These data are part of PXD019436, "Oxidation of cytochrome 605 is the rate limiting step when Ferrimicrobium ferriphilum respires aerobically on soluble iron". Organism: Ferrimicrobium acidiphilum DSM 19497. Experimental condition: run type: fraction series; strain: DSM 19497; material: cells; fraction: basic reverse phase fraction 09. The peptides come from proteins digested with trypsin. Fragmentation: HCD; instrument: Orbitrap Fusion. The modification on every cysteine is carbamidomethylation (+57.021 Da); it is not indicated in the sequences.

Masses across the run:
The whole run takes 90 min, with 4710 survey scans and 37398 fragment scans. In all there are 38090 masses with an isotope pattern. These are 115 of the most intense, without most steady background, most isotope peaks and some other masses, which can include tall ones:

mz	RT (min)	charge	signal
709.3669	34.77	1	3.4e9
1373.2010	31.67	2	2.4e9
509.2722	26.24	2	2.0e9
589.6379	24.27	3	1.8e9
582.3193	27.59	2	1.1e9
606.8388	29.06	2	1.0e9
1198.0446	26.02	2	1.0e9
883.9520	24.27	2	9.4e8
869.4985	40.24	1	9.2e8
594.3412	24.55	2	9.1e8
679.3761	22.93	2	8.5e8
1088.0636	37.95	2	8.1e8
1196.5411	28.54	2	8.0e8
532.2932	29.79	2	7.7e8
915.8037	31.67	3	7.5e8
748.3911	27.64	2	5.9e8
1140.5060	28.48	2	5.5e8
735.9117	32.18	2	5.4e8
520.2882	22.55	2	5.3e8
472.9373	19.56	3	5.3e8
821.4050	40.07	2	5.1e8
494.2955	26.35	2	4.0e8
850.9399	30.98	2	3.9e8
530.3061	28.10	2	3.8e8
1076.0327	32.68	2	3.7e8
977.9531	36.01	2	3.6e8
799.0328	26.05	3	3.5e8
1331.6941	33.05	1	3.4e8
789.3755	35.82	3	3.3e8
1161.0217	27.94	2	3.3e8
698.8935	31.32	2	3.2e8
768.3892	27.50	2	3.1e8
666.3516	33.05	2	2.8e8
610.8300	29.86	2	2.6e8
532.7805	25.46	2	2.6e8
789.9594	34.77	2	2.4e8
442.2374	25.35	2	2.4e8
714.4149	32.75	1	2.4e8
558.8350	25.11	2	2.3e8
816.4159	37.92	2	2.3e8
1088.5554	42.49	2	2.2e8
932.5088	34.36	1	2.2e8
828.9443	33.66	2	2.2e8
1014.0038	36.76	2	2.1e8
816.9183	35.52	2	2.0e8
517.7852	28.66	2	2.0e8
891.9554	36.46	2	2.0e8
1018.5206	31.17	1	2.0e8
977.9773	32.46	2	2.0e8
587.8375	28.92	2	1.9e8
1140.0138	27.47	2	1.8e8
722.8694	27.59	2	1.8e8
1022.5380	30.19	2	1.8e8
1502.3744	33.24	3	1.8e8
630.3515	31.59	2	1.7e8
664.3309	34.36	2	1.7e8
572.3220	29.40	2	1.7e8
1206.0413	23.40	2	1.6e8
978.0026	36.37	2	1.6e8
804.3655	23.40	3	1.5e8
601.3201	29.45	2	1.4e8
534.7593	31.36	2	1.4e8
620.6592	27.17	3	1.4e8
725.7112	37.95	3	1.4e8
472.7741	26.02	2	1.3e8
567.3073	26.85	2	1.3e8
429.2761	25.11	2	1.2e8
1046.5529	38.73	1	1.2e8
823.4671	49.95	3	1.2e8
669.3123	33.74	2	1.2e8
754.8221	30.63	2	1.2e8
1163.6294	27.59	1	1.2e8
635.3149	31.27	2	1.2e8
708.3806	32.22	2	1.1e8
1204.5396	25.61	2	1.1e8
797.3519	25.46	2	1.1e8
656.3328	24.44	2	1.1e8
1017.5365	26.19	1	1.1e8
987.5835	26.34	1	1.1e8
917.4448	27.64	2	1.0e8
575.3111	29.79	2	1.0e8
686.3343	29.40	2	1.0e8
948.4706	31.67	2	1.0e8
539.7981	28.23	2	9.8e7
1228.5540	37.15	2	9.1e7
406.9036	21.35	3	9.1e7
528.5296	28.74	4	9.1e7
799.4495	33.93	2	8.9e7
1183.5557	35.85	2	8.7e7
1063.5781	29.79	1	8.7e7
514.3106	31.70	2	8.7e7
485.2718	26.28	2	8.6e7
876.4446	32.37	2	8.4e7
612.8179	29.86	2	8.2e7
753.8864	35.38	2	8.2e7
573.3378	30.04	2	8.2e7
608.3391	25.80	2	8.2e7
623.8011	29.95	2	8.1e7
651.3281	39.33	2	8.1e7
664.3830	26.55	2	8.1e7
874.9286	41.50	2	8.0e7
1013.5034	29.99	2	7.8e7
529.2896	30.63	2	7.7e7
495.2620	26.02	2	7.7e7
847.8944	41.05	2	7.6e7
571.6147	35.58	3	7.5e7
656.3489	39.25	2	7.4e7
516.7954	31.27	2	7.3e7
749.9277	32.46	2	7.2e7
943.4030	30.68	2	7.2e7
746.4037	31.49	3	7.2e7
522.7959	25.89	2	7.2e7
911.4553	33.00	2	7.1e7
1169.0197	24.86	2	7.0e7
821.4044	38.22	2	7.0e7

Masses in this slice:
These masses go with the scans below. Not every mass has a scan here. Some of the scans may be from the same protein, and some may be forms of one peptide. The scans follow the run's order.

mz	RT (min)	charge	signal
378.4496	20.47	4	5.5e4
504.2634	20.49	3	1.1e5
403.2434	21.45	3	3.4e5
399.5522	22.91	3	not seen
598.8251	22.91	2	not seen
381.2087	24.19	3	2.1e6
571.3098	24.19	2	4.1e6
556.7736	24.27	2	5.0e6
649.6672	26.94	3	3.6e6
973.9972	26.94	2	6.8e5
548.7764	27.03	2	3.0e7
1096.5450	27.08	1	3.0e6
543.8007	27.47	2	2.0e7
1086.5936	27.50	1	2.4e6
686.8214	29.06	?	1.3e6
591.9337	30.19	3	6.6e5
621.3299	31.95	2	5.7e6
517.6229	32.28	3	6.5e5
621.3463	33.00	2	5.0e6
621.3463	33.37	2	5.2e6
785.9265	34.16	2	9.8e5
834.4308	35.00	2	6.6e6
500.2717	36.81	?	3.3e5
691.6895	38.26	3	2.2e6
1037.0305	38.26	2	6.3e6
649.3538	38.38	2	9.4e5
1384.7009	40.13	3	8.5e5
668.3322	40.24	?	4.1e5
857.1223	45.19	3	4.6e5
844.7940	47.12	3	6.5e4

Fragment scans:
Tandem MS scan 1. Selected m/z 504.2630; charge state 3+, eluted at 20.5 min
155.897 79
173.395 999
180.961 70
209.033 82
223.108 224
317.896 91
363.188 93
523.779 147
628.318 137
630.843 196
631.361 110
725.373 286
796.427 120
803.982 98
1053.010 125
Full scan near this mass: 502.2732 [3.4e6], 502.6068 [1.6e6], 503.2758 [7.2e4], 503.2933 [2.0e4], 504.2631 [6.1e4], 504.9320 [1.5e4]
Fragment annotation: y5 = 628.32; y6 = 725.37; y6^2 = 363.19; y9^2 = 523.78; y11^2 = 630.84; a2 = 223.11
Ranked matches: {"SYITHLAPSTQHR": "90%"}

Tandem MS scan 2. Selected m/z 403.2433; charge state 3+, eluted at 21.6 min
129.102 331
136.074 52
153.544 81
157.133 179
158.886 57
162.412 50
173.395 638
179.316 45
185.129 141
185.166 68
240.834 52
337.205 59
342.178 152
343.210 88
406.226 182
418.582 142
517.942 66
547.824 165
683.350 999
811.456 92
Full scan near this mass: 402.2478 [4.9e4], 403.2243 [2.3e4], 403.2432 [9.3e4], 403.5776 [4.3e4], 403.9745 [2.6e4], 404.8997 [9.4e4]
Fragment annotation: y3 = 343.21; y7 = 683.35; y7^2 = 342.18; y8^2 = 406.23; y11^2 = 547.82; b2 = 185.13; a2 = 157.13
Ranked matches: {"LALVKPGGEPAR": "90%"}

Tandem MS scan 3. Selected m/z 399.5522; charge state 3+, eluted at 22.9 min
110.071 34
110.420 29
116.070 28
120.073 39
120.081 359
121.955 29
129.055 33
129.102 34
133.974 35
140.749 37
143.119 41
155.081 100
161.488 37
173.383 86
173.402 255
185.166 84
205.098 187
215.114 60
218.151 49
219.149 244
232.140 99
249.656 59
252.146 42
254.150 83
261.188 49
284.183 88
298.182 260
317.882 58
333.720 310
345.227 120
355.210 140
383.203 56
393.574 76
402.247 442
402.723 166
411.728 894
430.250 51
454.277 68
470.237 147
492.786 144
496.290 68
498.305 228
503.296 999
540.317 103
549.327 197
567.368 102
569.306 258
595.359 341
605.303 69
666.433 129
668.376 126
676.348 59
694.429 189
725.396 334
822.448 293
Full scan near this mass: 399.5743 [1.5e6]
Fragment annotation: y2 = 218.15; y3 = 355.21; y4 = 470.24; y5 = 569.31; y6 = 668.38; y7 = 725.40; y8 = 822.45; y8^2 = 411.73; y1-H2O = 129.10; y8-H2O^2 = 402.72; a2 = 219.15; int(PGV) = 254.15; int(PGVVDH) = 605.30; immonium H = 110.07; immonium F = 120.08
Ranked matches: {"VFGAPGVVDHAK": "99%"}

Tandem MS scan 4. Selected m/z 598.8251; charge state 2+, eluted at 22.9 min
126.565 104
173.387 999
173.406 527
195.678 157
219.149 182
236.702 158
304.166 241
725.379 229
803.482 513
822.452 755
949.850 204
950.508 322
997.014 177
Fragment annotation: y8 = 822.45; y10 = 950.51; b3 = 304.17; a2 = 219.15
Ranked matches: {"VFGAPGVVDHAK": "85%", "none of these": "15%"}

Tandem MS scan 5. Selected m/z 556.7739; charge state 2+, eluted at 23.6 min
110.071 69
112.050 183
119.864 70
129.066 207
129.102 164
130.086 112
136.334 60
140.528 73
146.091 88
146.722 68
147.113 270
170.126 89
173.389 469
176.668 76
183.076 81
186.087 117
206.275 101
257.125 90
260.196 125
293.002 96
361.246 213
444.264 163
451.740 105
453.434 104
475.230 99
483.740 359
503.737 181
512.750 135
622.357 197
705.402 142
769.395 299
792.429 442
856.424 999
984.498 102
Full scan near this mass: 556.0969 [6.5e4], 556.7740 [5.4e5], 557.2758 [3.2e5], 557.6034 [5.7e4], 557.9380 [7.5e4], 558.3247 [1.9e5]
Fragment annotation: y1 = 147.11; y2 = 260.20; y3 = 361.25; y5 = 622.36; y6 = 769.40; y7 = 856.42; b2 = 129.07; b3 = 257.13; y1-H2O = 129.10; y1-NH3 = 130.09; y7-CH4SO = 792.43; y8-H2O^2 = 483.74; y9-NH3^2 = 512.75; int(GQ) = 186.09
Ranked matches: {"AGQSM[+15.9949]NFTLK": "99%"}

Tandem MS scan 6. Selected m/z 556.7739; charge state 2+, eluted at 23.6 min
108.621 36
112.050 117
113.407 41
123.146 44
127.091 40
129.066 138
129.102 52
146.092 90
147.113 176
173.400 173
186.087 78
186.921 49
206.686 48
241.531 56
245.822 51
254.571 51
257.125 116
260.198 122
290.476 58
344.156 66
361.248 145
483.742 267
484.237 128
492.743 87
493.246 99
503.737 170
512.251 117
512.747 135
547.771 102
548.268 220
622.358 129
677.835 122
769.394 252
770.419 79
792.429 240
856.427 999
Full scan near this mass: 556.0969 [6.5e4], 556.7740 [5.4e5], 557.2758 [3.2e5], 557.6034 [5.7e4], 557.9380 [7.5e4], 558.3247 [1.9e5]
The same precursor as scan 5 and at about the same time. Recurring here: that scan's b2, b3, y1, y2, y3, y5, y6 and y7.
Fragment annotation: y1 = 147.11; y2 = 260.20; y3 = 361.25; y5 = 622.36; y6 = 769.39; y7 = 856.43; y8^2 = 492.74; b2 = 129.07; b3 = 257.13; b4 = 344.16; y1-H2O = 129.10; y7-CH4SO = 792.43; y8-H2O^2 = 483.74; y8-NH3^2 = 484.24; y9-H2O^2 = 512.25; y9-NH3^2 = 512.75; precursor-H2O^2 = 547.77; precursor-NH3^2 = 548.27; int(GQ) = 186.09; y8^2 iso1 = 493.25
Ranked matches: {"AGQSM[+15.9949]NFTLK": "99%"}

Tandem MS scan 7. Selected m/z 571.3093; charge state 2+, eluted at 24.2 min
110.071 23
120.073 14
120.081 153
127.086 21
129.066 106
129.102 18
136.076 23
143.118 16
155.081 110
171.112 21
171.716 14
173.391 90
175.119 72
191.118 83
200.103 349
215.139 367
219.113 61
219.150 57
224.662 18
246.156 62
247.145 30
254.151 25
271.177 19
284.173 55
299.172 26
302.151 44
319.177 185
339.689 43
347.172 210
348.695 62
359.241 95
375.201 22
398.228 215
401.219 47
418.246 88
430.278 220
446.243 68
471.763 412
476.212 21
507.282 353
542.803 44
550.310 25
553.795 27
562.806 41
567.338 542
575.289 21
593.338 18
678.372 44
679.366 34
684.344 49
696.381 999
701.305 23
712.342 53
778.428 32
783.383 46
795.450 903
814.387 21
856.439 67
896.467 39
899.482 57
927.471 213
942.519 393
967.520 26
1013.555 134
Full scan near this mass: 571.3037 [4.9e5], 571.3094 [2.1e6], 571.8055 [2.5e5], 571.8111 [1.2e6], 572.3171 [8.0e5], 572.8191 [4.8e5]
Fragment annotation: y1 = 175.12; y2 = 246.16; y3 = 359.24; y4 = 430.28; y5 = 567.34; y5^2 = 284.17; y6 = 696.38; y6^2 = 348.70; y7 = 795.45; y7^2 = 398.23; y8 = 942.52; y8^2 = 471.76; y9 = 1013.56; y9^2 = 507.28; y10^2 = 542.80; b2 = 129.07; b3 = 200.10; b4 = 347.17; b5 = 446.24; b6 = 575.29; b7 = 712.34; b8 = 783.38; b9 = 896.47; y5-NH3 = 550.31; y6-H2O = 678.37; y6-H2O^2 = 339.69; y7-NH3 = 778.43; a4 = 319.18; a5 = 418.25; a7 = 684.34; int(AF-CO) = 191.12; int(AF) = 219.11; int(FV-CO) = 219.15; int(FV) = 247.15; immonium H = 110.07; immonium F = 120.08
Ranked matches: {"GAAFVEHALAR": "99%"}

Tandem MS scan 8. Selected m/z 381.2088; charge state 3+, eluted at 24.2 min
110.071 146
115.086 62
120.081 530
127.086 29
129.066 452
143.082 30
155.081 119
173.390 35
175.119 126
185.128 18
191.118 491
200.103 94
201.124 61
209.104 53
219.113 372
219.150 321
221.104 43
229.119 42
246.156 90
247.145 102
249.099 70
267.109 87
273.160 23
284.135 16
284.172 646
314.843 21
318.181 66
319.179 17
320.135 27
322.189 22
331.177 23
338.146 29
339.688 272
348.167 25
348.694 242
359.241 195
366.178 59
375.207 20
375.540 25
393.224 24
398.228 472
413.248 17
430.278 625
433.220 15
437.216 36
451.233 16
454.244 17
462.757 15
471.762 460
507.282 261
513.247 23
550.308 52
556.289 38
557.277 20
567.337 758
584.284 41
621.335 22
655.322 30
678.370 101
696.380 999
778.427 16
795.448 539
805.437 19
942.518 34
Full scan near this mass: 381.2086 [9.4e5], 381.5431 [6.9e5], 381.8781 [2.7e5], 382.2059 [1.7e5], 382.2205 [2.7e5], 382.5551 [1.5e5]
Same neutral mass as scan 7, in a different charge state and at about the same time. The peaks in common include scan 7's y5^2, y6, y6^2, y7, y7^2, y8, y8^2 and y9^2.
Fragment annotation: y1 = 175.12; y2 = 246.16; y3 = 359.24; y4 = 430.28; y5 = 567.34; y5^2 = 284.17; y6 = 696.38; y6^2 = 348.69; y7 = 795.45; y7^2 = 398.23; y8 = 942.52; y8^2 = 471.76; y8^3 = 314.84; y9^2 = 507.28; b2 = 129.07; b3 = 200.10; y4-NH3 = 413.25; y5-NH3 = 550.31; y6-H2O = 678.37; y6-H2O^2 = 339.69; y7-NH3 = 778.43; y8-H2O^2 = 462.76; b6-H2O = 557.28; precursor-H2O^3 = 375.21; int(AA-CO) = 115.09; int(AA) = 143.08; int(AL) = 185.13; int(AF-CO) = 191.12; int(VE-CO) = 201.12; int(HA) = 209.10; int(AF) = 219.11; int(FV-CO) = 219.15; int(VE) = 229.12; int(FV) = 247.15; int(EH-H2O) = 249.10; int(EH) = 267.11; int(AFV) = 318.18; int(EHA-H2O) = 320.14; int(HAL) = 322.19; int(EHA) = 338.15; int(VEH-H2O) = 348.17; int(VEH) = 366.18; int(HALA) = 393.22; int(VEHA) = 437.22; int(EHAL) = 451.23; int(FVEH) = 513.25; immonium H = 110.07; immonium F = 120.08; precursor-H2O^3 iso1 = 375.54
Ranked matches: {"GAAFVEHALAR": "99%"}

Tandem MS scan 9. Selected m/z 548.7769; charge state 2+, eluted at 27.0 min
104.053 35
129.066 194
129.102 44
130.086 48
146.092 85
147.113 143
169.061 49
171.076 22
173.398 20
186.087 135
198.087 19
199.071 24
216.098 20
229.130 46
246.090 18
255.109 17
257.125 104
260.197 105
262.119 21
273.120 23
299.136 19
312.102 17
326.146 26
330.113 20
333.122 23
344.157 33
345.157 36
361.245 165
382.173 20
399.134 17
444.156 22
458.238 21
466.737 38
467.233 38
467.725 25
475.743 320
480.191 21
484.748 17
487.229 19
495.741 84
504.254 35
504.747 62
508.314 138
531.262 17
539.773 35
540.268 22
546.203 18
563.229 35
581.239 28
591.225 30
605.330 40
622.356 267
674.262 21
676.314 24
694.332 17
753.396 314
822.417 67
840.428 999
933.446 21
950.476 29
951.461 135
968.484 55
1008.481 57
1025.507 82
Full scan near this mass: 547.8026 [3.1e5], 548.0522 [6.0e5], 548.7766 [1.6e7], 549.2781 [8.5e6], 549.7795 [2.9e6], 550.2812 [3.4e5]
Compared with scan 5, this peptide measures about 15.99 Da lighter. Shared peaks include that scan's b2, b3, y1, y2, y3 and y5. Shifted by that mass: scan 5's y6 to 753.40, y7 to 840.43.
Fragment annotation: y1 = 147.11; y2 = 260.20; y3 = 361.25; y4 = 508.31; y5 = 622.36; y6 = 753.40; y7 = 840.43; y8 = 968.48; y8^2 = 484.75; y9 = 1025.51; b2 = 129.07; b3 = 257.13; b4 = 344.16; y1-H2O = 129.10; y1-NH3 = 130.09; y5-NH3 = 605.33; y7-H2O = 822.42; y8-H2O = 950.48; y8-NH3 = 951.46; y8-H2O^2 = 475.74; y9-NH3 = 1008.48; y9-H2O^2 = 504.25; y9-NH3^2 = 504.75; b4-H2O = 326.15; a3 = 229.13; precursor-H2O^2 = 539.77; precursor-NH3^2 = 540.27; int(GQ) = 186.09; int(QS-H2O) = 198.09; int(QS) = 216.10; int(MN) = 246.09; int(GQS-H2O) = 255.11; int(NF) = 262.12; int(GQS) = 273.12; int(SMN) = 333.12; int(SMNF) = 480.19; immonium M = 104.05
Ranked matches: {"AGQSMNFTLK": "99%"}

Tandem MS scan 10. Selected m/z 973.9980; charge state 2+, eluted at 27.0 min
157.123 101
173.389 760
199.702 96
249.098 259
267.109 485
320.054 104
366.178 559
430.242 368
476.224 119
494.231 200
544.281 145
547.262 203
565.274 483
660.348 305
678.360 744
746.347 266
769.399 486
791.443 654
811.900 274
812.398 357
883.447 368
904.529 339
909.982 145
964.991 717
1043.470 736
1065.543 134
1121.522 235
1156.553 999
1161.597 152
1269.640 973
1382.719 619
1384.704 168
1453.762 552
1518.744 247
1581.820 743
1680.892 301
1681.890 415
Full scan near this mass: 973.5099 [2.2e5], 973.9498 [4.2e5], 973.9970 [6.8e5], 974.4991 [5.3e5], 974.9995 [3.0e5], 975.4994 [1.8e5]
Fragment annotation: y4 = 430.24; y5 = 544.28; y7 = 769.40; y8 = 883.45; y9 = 1043.47; y10 = 1156.55; y11 = 1269.64; y12 = 1382.72; y13 = 1453.76; y14 = 1581.82; y15 = 1680.89; b2 = 267.11; b3 = 366.18; b5 = 565.27; b6 = 678.36; b7 = 791.44; b8 = 904.53; b2-H2O = 249.10; b4-H2O = 476.22; b5-H2O = 547.26; b6-H2O = 660.35; precursor-H2O^2 = 964.99; y15 iso1 = 1681.89
Ranked matches: {"EHVQAIILCNPQNPTGR": "99%"}

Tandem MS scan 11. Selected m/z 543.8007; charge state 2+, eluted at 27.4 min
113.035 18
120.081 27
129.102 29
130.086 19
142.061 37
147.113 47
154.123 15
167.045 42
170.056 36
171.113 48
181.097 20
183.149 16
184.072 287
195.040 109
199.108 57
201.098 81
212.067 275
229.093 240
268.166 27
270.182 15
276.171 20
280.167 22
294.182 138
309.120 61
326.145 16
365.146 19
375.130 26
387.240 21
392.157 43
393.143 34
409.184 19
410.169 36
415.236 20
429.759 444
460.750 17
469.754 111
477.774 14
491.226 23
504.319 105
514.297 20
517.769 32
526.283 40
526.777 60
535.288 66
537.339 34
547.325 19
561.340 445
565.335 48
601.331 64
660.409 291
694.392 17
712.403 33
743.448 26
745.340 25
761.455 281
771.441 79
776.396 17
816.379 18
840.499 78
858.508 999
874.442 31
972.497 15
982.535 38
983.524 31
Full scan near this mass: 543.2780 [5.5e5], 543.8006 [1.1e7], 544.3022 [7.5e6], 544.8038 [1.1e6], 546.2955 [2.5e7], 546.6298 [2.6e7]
Fragment annotation: y1 = 147.11; y2 = 294.18; y4 = 504.32; y5 = 561.34; y6 = 660.41; y7 = 761.46; y8 = 858.51; y8^2 = 429.76; b2 = 229.09; b3 = 326.15; y1-H2O = 129.10; y1-NH3 = 130.09; y2-H2O = 276.17; y7-H2O = 743.45; y8-H2O = 840.50; y9-H2O^2 = 477.77; b2-NH3 = 212.07; b3-NH3 = 309.12; b4-H2O = 409.18; b4-NH3 = 410.17; b8-NH3 = 776.40; a2 = 201.10; precursor-NH3^2 = 535.29; int(PT-CO) = 171.11; int(PT-H2O) = 181.10; int(PT) = 199.11; int(GPI) = 268.17; int(GPIF) = 415.24; int(PTVGPI) = 565.34; immonium F = 120.08
Ranked matches: {"NNPTVGPIFK": "99%"}

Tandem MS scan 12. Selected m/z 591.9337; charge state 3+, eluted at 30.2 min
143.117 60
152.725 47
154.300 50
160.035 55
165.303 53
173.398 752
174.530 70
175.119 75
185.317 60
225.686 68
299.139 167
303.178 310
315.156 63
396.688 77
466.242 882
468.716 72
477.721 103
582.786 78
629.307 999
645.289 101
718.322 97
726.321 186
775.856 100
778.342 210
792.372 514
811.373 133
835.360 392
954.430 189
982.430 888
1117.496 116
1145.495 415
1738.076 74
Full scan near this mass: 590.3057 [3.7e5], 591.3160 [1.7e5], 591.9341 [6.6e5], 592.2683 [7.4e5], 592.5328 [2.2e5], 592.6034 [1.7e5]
Fragment annotation: y1 = 175.12; y3 = 303.18; y4 = 466.24; y5 = 629.31; y5^2 = 315.16; y6 = 792.37; y6^2 = 396.69; b6 = 778.34; b7 = 835.36; b8 = 982.43; b9 = 1145.50; a8 = 954.43; a9 = 1117.50
Ranked matches: {"YLRDDDGFYYYAGR": "99%"}

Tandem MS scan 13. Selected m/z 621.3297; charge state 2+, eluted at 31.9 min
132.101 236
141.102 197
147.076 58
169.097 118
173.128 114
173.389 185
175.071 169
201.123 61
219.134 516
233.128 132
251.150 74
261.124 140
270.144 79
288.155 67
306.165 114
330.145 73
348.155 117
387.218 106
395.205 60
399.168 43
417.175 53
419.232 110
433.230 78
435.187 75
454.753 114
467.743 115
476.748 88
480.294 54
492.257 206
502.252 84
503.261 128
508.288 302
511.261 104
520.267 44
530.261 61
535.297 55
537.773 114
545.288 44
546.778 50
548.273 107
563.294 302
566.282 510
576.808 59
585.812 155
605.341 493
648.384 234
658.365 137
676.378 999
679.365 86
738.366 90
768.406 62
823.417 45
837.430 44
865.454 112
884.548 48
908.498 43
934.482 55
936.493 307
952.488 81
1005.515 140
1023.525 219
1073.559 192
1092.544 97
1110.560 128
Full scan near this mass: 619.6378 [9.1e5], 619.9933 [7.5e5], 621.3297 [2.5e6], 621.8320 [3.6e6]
Fragment annotation: y1 = 132.10; y2 = 219.13; y3 = 306.17; y5 = 566.28; y6 = 679.37; y10 = 1073.56; y11^2 = 585.81; b2 = 169.10; b6 = 563.29; b7 = 676.38; b8^2 = 387.22; b9 = 936.49; b10 = 1023.53; b11 = 1110.56; y2-H2O = 201.12; y3-H2O = 288.16; y5-H2O = 548.27; y11-H2O^2 = 576.81; b6-H2O = 545.29; b7-H2O = 658.37; b10-H2O = 1005.52; b10-H2O^2 = 503.26; b11-H2O = 1092.54; b11-H2O^2 = 546.78; a2 = 141.10; a6 = 535.30; a7 = 648.38; a9 = 908.50; int(SS-CO) = 147.08; int(SS) = 175.07; int(PY-CO) = 233.13; int(HI) = 251.15; int(PY) = 261.12; int(PYS-H2O) = 330.15; int(PYS) = 348.16; int(GTVH) = 395.21; int(PYSS) = 435.19; int(PGTVH) = 492.26; int(PGTVHI) = 605.34
Ranked matches: {"APGTVHIPYSSL": "99%"}

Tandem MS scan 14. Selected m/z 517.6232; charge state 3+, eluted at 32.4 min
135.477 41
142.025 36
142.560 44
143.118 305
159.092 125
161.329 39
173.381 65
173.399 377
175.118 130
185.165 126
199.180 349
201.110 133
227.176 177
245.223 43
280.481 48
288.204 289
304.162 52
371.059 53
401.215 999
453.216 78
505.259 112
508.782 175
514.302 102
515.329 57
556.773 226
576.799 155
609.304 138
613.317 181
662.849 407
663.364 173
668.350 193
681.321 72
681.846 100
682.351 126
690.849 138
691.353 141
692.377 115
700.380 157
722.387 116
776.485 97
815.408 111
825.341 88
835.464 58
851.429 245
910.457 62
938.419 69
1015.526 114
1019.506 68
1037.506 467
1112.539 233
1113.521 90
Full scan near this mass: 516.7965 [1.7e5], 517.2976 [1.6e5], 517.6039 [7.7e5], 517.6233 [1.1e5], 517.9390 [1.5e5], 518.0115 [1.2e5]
Fragment annotation: y1 = 175.12; y2 = 288.20; y5 = 668.35; y9 = 1112.54; y9^2 = 556.77; y10^2 = 613.32; y11^2 = 662.85; b2 = 227.18; a2 = 199.18
Ranked matches: {"LIVISDEIHQDLR": "99%"}

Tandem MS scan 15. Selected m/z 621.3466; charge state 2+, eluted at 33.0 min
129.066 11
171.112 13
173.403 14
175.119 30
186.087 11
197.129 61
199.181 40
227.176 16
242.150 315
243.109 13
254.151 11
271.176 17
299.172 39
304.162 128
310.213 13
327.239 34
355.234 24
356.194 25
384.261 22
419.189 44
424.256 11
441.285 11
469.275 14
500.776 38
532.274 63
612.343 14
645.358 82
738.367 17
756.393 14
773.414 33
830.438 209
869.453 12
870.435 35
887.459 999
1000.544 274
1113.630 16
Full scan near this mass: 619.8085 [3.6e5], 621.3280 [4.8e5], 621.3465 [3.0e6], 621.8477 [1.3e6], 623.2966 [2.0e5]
Fragment annotation: y1 = 175.12; y2 = 304.16; y3 = 419.19; y4 = 532.27; y5 = 645.36; y6 = 773.41; y7 = 830.44; y8 = 887.46; y9 = 1000.54; y9^2 = 500.78; y10 = 1113.63; b2 = 129.07; b3 = 242.15; b4 = 355.23; b6 = 469.28; y6-NH3 = 756.39; y8-H2O = 869.45; y8-NH3 = 870.44; a4 = 327.24; a6 = 441.29; precursor-H2O^2 = 612.34; int(LG) = 171.11; int(GQ) = 186.09; int(LL-CO) = 199.18; int(LL) = 227.18; int(GGQ) = 243.11; int(GQL) = 299.17; int(LGGQ) = 356.19
Ranked matches: {"GALLGGQLLDQ[+0.9840]R": "99%"}

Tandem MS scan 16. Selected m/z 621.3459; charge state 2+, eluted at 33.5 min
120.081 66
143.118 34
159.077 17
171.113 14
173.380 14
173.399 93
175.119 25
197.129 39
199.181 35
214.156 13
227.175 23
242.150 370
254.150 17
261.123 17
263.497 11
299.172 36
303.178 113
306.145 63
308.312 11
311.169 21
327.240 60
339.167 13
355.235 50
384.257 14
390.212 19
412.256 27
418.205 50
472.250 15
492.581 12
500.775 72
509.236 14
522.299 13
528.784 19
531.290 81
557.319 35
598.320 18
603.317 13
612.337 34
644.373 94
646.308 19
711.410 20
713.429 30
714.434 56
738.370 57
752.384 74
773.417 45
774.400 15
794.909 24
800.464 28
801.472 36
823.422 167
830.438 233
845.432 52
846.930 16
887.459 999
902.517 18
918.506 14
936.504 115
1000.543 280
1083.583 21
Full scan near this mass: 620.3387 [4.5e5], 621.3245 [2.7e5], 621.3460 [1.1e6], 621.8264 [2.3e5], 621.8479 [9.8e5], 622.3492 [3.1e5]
Same precursor as scan 15. A modification may sit on another residue here, which would move the fragments between the two sites. The peaks in common include that scan's b3, b4, y1, y6, y7, y8, y9 and y9^2.
Fragment annotation: y1 = 175.12; y2 = 303.18; y3 = 418.21; y4 = 531.29; y5 = 644.37; y6 = 773.42; y7 = 830.44; y8 = 887.46; y9 = 1000.54; y9^2 = 500.78; y10^2 = 557.32; b3 = 242.15; b4 = 355.24; b5 = 412.26; b7 = 598.32; b8 = 711.41; a3 = 214.16; a4 = 327.24; precursor-H2O^2 = 612.34; int(LG-CO) = 143.12; int(LG) = 171.11; int(LL-CO) = 199.18; int(LL) = 227.18
Ranked matches: {"GALLGGQ[+0.9840]LLDQR": "99%"}

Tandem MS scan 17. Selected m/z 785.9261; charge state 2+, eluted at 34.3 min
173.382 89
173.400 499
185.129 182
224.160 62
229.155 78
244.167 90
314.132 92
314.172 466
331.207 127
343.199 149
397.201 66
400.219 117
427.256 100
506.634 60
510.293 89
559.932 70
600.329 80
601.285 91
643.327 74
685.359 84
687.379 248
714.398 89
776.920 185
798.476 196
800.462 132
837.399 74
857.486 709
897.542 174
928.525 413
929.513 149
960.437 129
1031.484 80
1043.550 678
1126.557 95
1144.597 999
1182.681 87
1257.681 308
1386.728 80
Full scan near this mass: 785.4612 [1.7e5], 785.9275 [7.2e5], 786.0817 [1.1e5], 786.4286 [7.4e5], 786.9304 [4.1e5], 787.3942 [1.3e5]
Fragment annotation: y3 = 331.21; y6 = 687.38; y7 = 800.46; y8 = 857.49; y9 = 928.53; y10 = 1043.55; y11 = 1144.60; y12 = 1257.68; y13 = 1386.73; b2 = 185.13; b3 = 314.17; b4 = 427.26; b6 = 643.33; y13-NH3^2 = 685.36; b5-H2O = 510.29; precursor-H2O^2 = 776.92
Ranked matches: {"IAELTDAGLNIEGVR": "99%"}

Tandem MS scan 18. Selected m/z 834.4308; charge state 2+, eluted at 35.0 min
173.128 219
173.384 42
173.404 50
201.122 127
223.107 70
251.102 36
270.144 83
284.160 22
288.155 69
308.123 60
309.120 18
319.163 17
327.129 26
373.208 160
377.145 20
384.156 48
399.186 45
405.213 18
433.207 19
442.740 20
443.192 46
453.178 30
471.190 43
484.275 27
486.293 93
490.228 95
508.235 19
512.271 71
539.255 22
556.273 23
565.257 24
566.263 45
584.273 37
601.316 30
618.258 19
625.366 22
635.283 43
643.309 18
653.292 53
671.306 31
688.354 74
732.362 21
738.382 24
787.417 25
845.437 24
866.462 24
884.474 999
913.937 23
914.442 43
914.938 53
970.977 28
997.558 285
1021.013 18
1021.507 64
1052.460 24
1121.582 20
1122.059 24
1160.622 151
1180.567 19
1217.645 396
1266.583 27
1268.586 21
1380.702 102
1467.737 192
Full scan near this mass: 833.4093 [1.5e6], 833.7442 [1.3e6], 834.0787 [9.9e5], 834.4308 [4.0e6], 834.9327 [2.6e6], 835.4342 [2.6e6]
Fragment annotation: y3 = 373.21; y4 = 486.29; y5 = 601.32; y6 = 688.35; y7 = 787.42; y8 = 884.47; y8^2 = 442.74; y9 = 997.56; y10 = 1160.62; y11 = 1217.65; y12 = 1380.70; y13 = 1467.74; b2 = 201.12; b3 = 288.16; b5 = 508.24; b6 = 671.31; y8-H2O = 866.46; b3-H2O = 270.14; b4-H2O = 433.21; b5-H2O = 490.23; b6-H2O = 653.29; a2 = 173.13; a6 = 643.31; int(SY-CO) = 223.11; int(SY) = 251.10; int(PVS) = 284.16; int(SYG) = 308.12; int(YGY) = 384.16; int(PVSD) = 399.19; int(SYGY) = 471.19; int(PVSDL) = 512.27
Ranked matches: {"SISYGYLPVSDLPQ[+0.9840]K": "98%"}

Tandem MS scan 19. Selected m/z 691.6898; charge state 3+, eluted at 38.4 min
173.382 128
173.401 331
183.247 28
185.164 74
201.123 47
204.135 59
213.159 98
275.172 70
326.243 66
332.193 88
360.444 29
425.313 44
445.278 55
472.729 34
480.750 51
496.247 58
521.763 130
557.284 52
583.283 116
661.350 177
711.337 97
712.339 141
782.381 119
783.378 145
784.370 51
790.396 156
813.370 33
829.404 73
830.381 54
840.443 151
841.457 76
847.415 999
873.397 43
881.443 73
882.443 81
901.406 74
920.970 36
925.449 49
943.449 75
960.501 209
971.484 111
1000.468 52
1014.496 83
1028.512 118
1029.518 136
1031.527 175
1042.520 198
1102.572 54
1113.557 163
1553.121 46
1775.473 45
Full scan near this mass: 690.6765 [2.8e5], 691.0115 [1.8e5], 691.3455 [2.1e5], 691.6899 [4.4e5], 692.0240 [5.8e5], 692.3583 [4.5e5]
Fragment annotation: y2 = 204.14; y3 = 275.17; y4 = 332.19; y5 = 445.28; y7 = 661.35; y8 = 790.40; y9 = 847.42; y10 = 960.50; y10^2 = 480.75; y11 = 1031.53; y12 = 1102.57; b2 = 213.16; b3 = 326.24; b4 = 425.31; b8 = 840.44; b9 = 971.48; b10 = 1042.52; b11 = 1113.56; y6-NH3 = 557.28; y9-H2O = 829.40; y9-NH3 = 830.38; y11-NH3 = 1014.50; a2 = 185.16
Ranked matches: {"VILVNDADMAALGESELGAGK": "99%"}

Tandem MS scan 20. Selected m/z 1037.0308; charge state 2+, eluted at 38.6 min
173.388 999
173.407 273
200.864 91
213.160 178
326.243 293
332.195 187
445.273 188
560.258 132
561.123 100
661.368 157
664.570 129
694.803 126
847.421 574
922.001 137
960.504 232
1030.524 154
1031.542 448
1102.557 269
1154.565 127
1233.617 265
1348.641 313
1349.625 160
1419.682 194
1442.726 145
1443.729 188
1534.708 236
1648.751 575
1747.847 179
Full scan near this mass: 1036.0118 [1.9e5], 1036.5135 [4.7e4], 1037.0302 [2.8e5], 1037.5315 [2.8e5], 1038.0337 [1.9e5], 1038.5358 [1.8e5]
The same neutral mass as scan 19, in a different charge state and at about the same time. Shared peaks include scan 19's b2, b3, y4, y5, y9, y10, y11 and y12.
Fragment annotation: y4 = 332.20; y5 = 445.27; y9 = 847.42; y10 = 960.50; y11 = 1031.54; y12 = 1102.56; y13 = 1233.62; y14 = 1348.64; y15 = 1419.68; y16 = 1534.71; y17 = 1648.75; y18 = 1747.85; b2 = 213.16; b3 = 326.24
Ranked matches: {"VILVNDADMAALGESELGAGK": "99%"}

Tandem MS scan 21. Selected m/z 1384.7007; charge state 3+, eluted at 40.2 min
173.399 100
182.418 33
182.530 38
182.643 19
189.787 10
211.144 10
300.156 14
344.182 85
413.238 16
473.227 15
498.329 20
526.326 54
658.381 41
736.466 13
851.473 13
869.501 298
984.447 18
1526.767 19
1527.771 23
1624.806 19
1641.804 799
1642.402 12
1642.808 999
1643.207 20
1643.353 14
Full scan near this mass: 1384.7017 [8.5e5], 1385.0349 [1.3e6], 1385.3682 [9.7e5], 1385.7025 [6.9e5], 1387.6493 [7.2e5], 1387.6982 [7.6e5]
Fragment annotation: y14 = 1624.81; y30^2 = 1641.80
Ranked matches: {"NLYFFGKNGKAEINYSQSLANAPVYSNNNMTVTIQLK": "25%", "none of these": "75%"}

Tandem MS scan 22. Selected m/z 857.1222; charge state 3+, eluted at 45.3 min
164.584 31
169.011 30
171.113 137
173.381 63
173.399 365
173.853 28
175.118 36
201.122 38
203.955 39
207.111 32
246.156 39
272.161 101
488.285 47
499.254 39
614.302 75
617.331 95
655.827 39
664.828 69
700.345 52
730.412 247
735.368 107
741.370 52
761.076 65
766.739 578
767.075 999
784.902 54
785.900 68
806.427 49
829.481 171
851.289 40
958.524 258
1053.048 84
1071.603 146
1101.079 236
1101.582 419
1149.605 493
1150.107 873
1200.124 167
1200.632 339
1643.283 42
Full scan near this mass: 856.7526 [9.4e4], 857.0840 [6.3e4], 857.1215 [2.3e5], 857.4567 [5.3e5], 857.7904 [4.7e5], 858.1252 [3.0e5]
Fragment annotation: y1 = 175.12; y2 = 246.16; y4 = 488.29; y5 = 617.33; y6 = 730.41; y7 = 829.48; y8 = 958.52; y9 = 1071.60; y10 = 1200.63; y19^2 = 1101.08; y20^2 = 1149.61; y20^3 = 766.74; y21^2 = 1200.12; b2 = 171.11; b3 = 272.16; b15^2 = 806.43; b14-NH3^2 = 741.37; int(PSFRPD) = 700.35; y20^3 iso1 = 767.08; y19^2 iso1 = 1101.58; y20^2 iso1 = 1150.11
Ranked matches: {"AVTPPSFRPDVTTEIEVIEEIAR": "99%"}

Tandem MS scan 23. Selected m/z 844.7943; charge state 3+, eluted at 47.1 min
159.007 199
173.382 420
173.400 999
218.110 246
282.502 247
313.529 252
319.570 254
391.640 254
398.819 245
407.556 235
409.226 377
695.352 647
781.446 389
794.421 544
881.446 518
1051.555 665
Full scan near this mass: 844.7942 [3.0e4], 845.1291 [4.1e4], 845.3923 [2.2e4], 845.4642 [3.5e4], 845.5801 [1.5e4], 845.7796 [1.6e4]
Fragment annotation: y3 = 409.23; y6 = 695.35; y7 = 794.42; y8 = 881.45; y10 = 1051.56; b8 = 781.45
Ranked matches: {"IEGSPLLALSQATSIGLSVGTQAYR": "90%"}

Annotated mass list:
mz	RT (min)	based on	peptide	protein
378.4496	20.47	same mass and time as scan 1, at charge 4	SYITHLAPSTQHR	xerC2
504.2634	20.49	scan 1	SYITHLAPSTQHR	xerC2
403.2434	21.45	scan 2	LALVKPGGEPAR	xerC2
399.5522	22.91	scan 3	VFGAPGVVDHAK	glkA
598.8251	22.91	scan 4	VFGAPGVVDHAK	glkA
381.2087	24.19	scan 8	GAAFVEHALAR	glkA
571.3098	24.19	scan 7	GAAFVEHALAR	glkA
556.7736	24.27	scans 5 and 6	AGQSM[+15.9949]NFTLK	appA1
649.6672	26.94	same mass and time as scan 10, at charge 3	EHVQAIILCNPQNPTGR	patB
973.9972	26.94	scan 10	EHVQAIILCNPQNPTGR	patB
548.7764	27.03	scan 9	AGQSMNFTLK	appA1
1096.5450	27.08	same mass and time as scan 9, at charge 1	AGQSMNFTLK	appA1
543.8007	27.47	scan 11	NNPTVGPIFK	appA1
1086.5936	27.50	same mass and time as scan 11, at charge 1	NNPTVGPIFK	appA1
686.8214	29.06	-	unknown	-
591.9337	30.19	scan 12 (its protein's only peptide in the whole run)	YLRDDDGFYYYAGR	bclA (rests on one peptide)
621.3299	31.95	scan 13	APGTVHIPYSSL	patB
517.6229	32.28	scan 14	LIVISDEIHQDLR	patB
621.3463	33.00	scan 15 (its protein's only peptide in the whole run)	GALLGGQLLDQ[+0.9840]R	rplJ (rests on one peptide)
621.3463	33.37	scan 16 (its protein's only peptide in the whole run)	GALLGGQ[+0.9840]LLDQR	rplJ (rests on one peptide)
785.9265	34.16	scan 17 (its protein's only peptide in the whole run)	IAELTDAGLNIEGVR	hspR (rests on one peptide)
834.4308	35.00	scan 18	SISYGYLPVSDLPQ[+0.9840]K	appA1
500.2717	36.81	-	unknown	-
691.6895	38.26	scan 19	VILVNDADMAALGESELGAGK	glkA
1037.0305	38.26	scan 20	VILVNDADMAALGESELGAGK	glkA
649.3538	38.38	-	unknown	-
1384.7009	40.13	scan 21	NLYFFGKNGKAEINYSQSLANAPVYSNNNMTVTIQLK (only a guess)	appA1, if the peptide is right
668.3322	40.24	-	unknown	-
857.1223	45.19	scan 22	AVTPPSFRPDVTTEIEVIEEIAR	pheT
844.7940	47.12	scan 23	IEGSPLLALSQATSIGLSVGTQAYR	patB

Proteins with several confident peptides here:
- Scans 1 and 2: 2 peptides of Tyrosine recombinase XerC (xerC2, A0A0D8FWF4). These scans cover residues 22-34 and 103-114 of its 294 residues.
- Scans 3, 4, 7, 8, 19 and 20: 3 peptides of Glucokinase (glkA, A0A0D8FYT2). These scans cover residues 59-70, 100-120 and 277-287 of its 292 residues.
- Scans 5, 6, 9, 11 and 18: 3 peptides of Oligopeptide-binding protein AppA (appA1, A0A0D8FR19). These scans cover residues 304-318, 344-353 and 445-454 of its 615 residues. Scan 21 may belong here too.
- Scans 10, 13, 14 and 23: 4 peptides of cysteine-S-conjugate beta-lyase (patB, A0A0D8FX10). These scans cover residues 161-177, 196-220 and 260-284 of its 389 residues.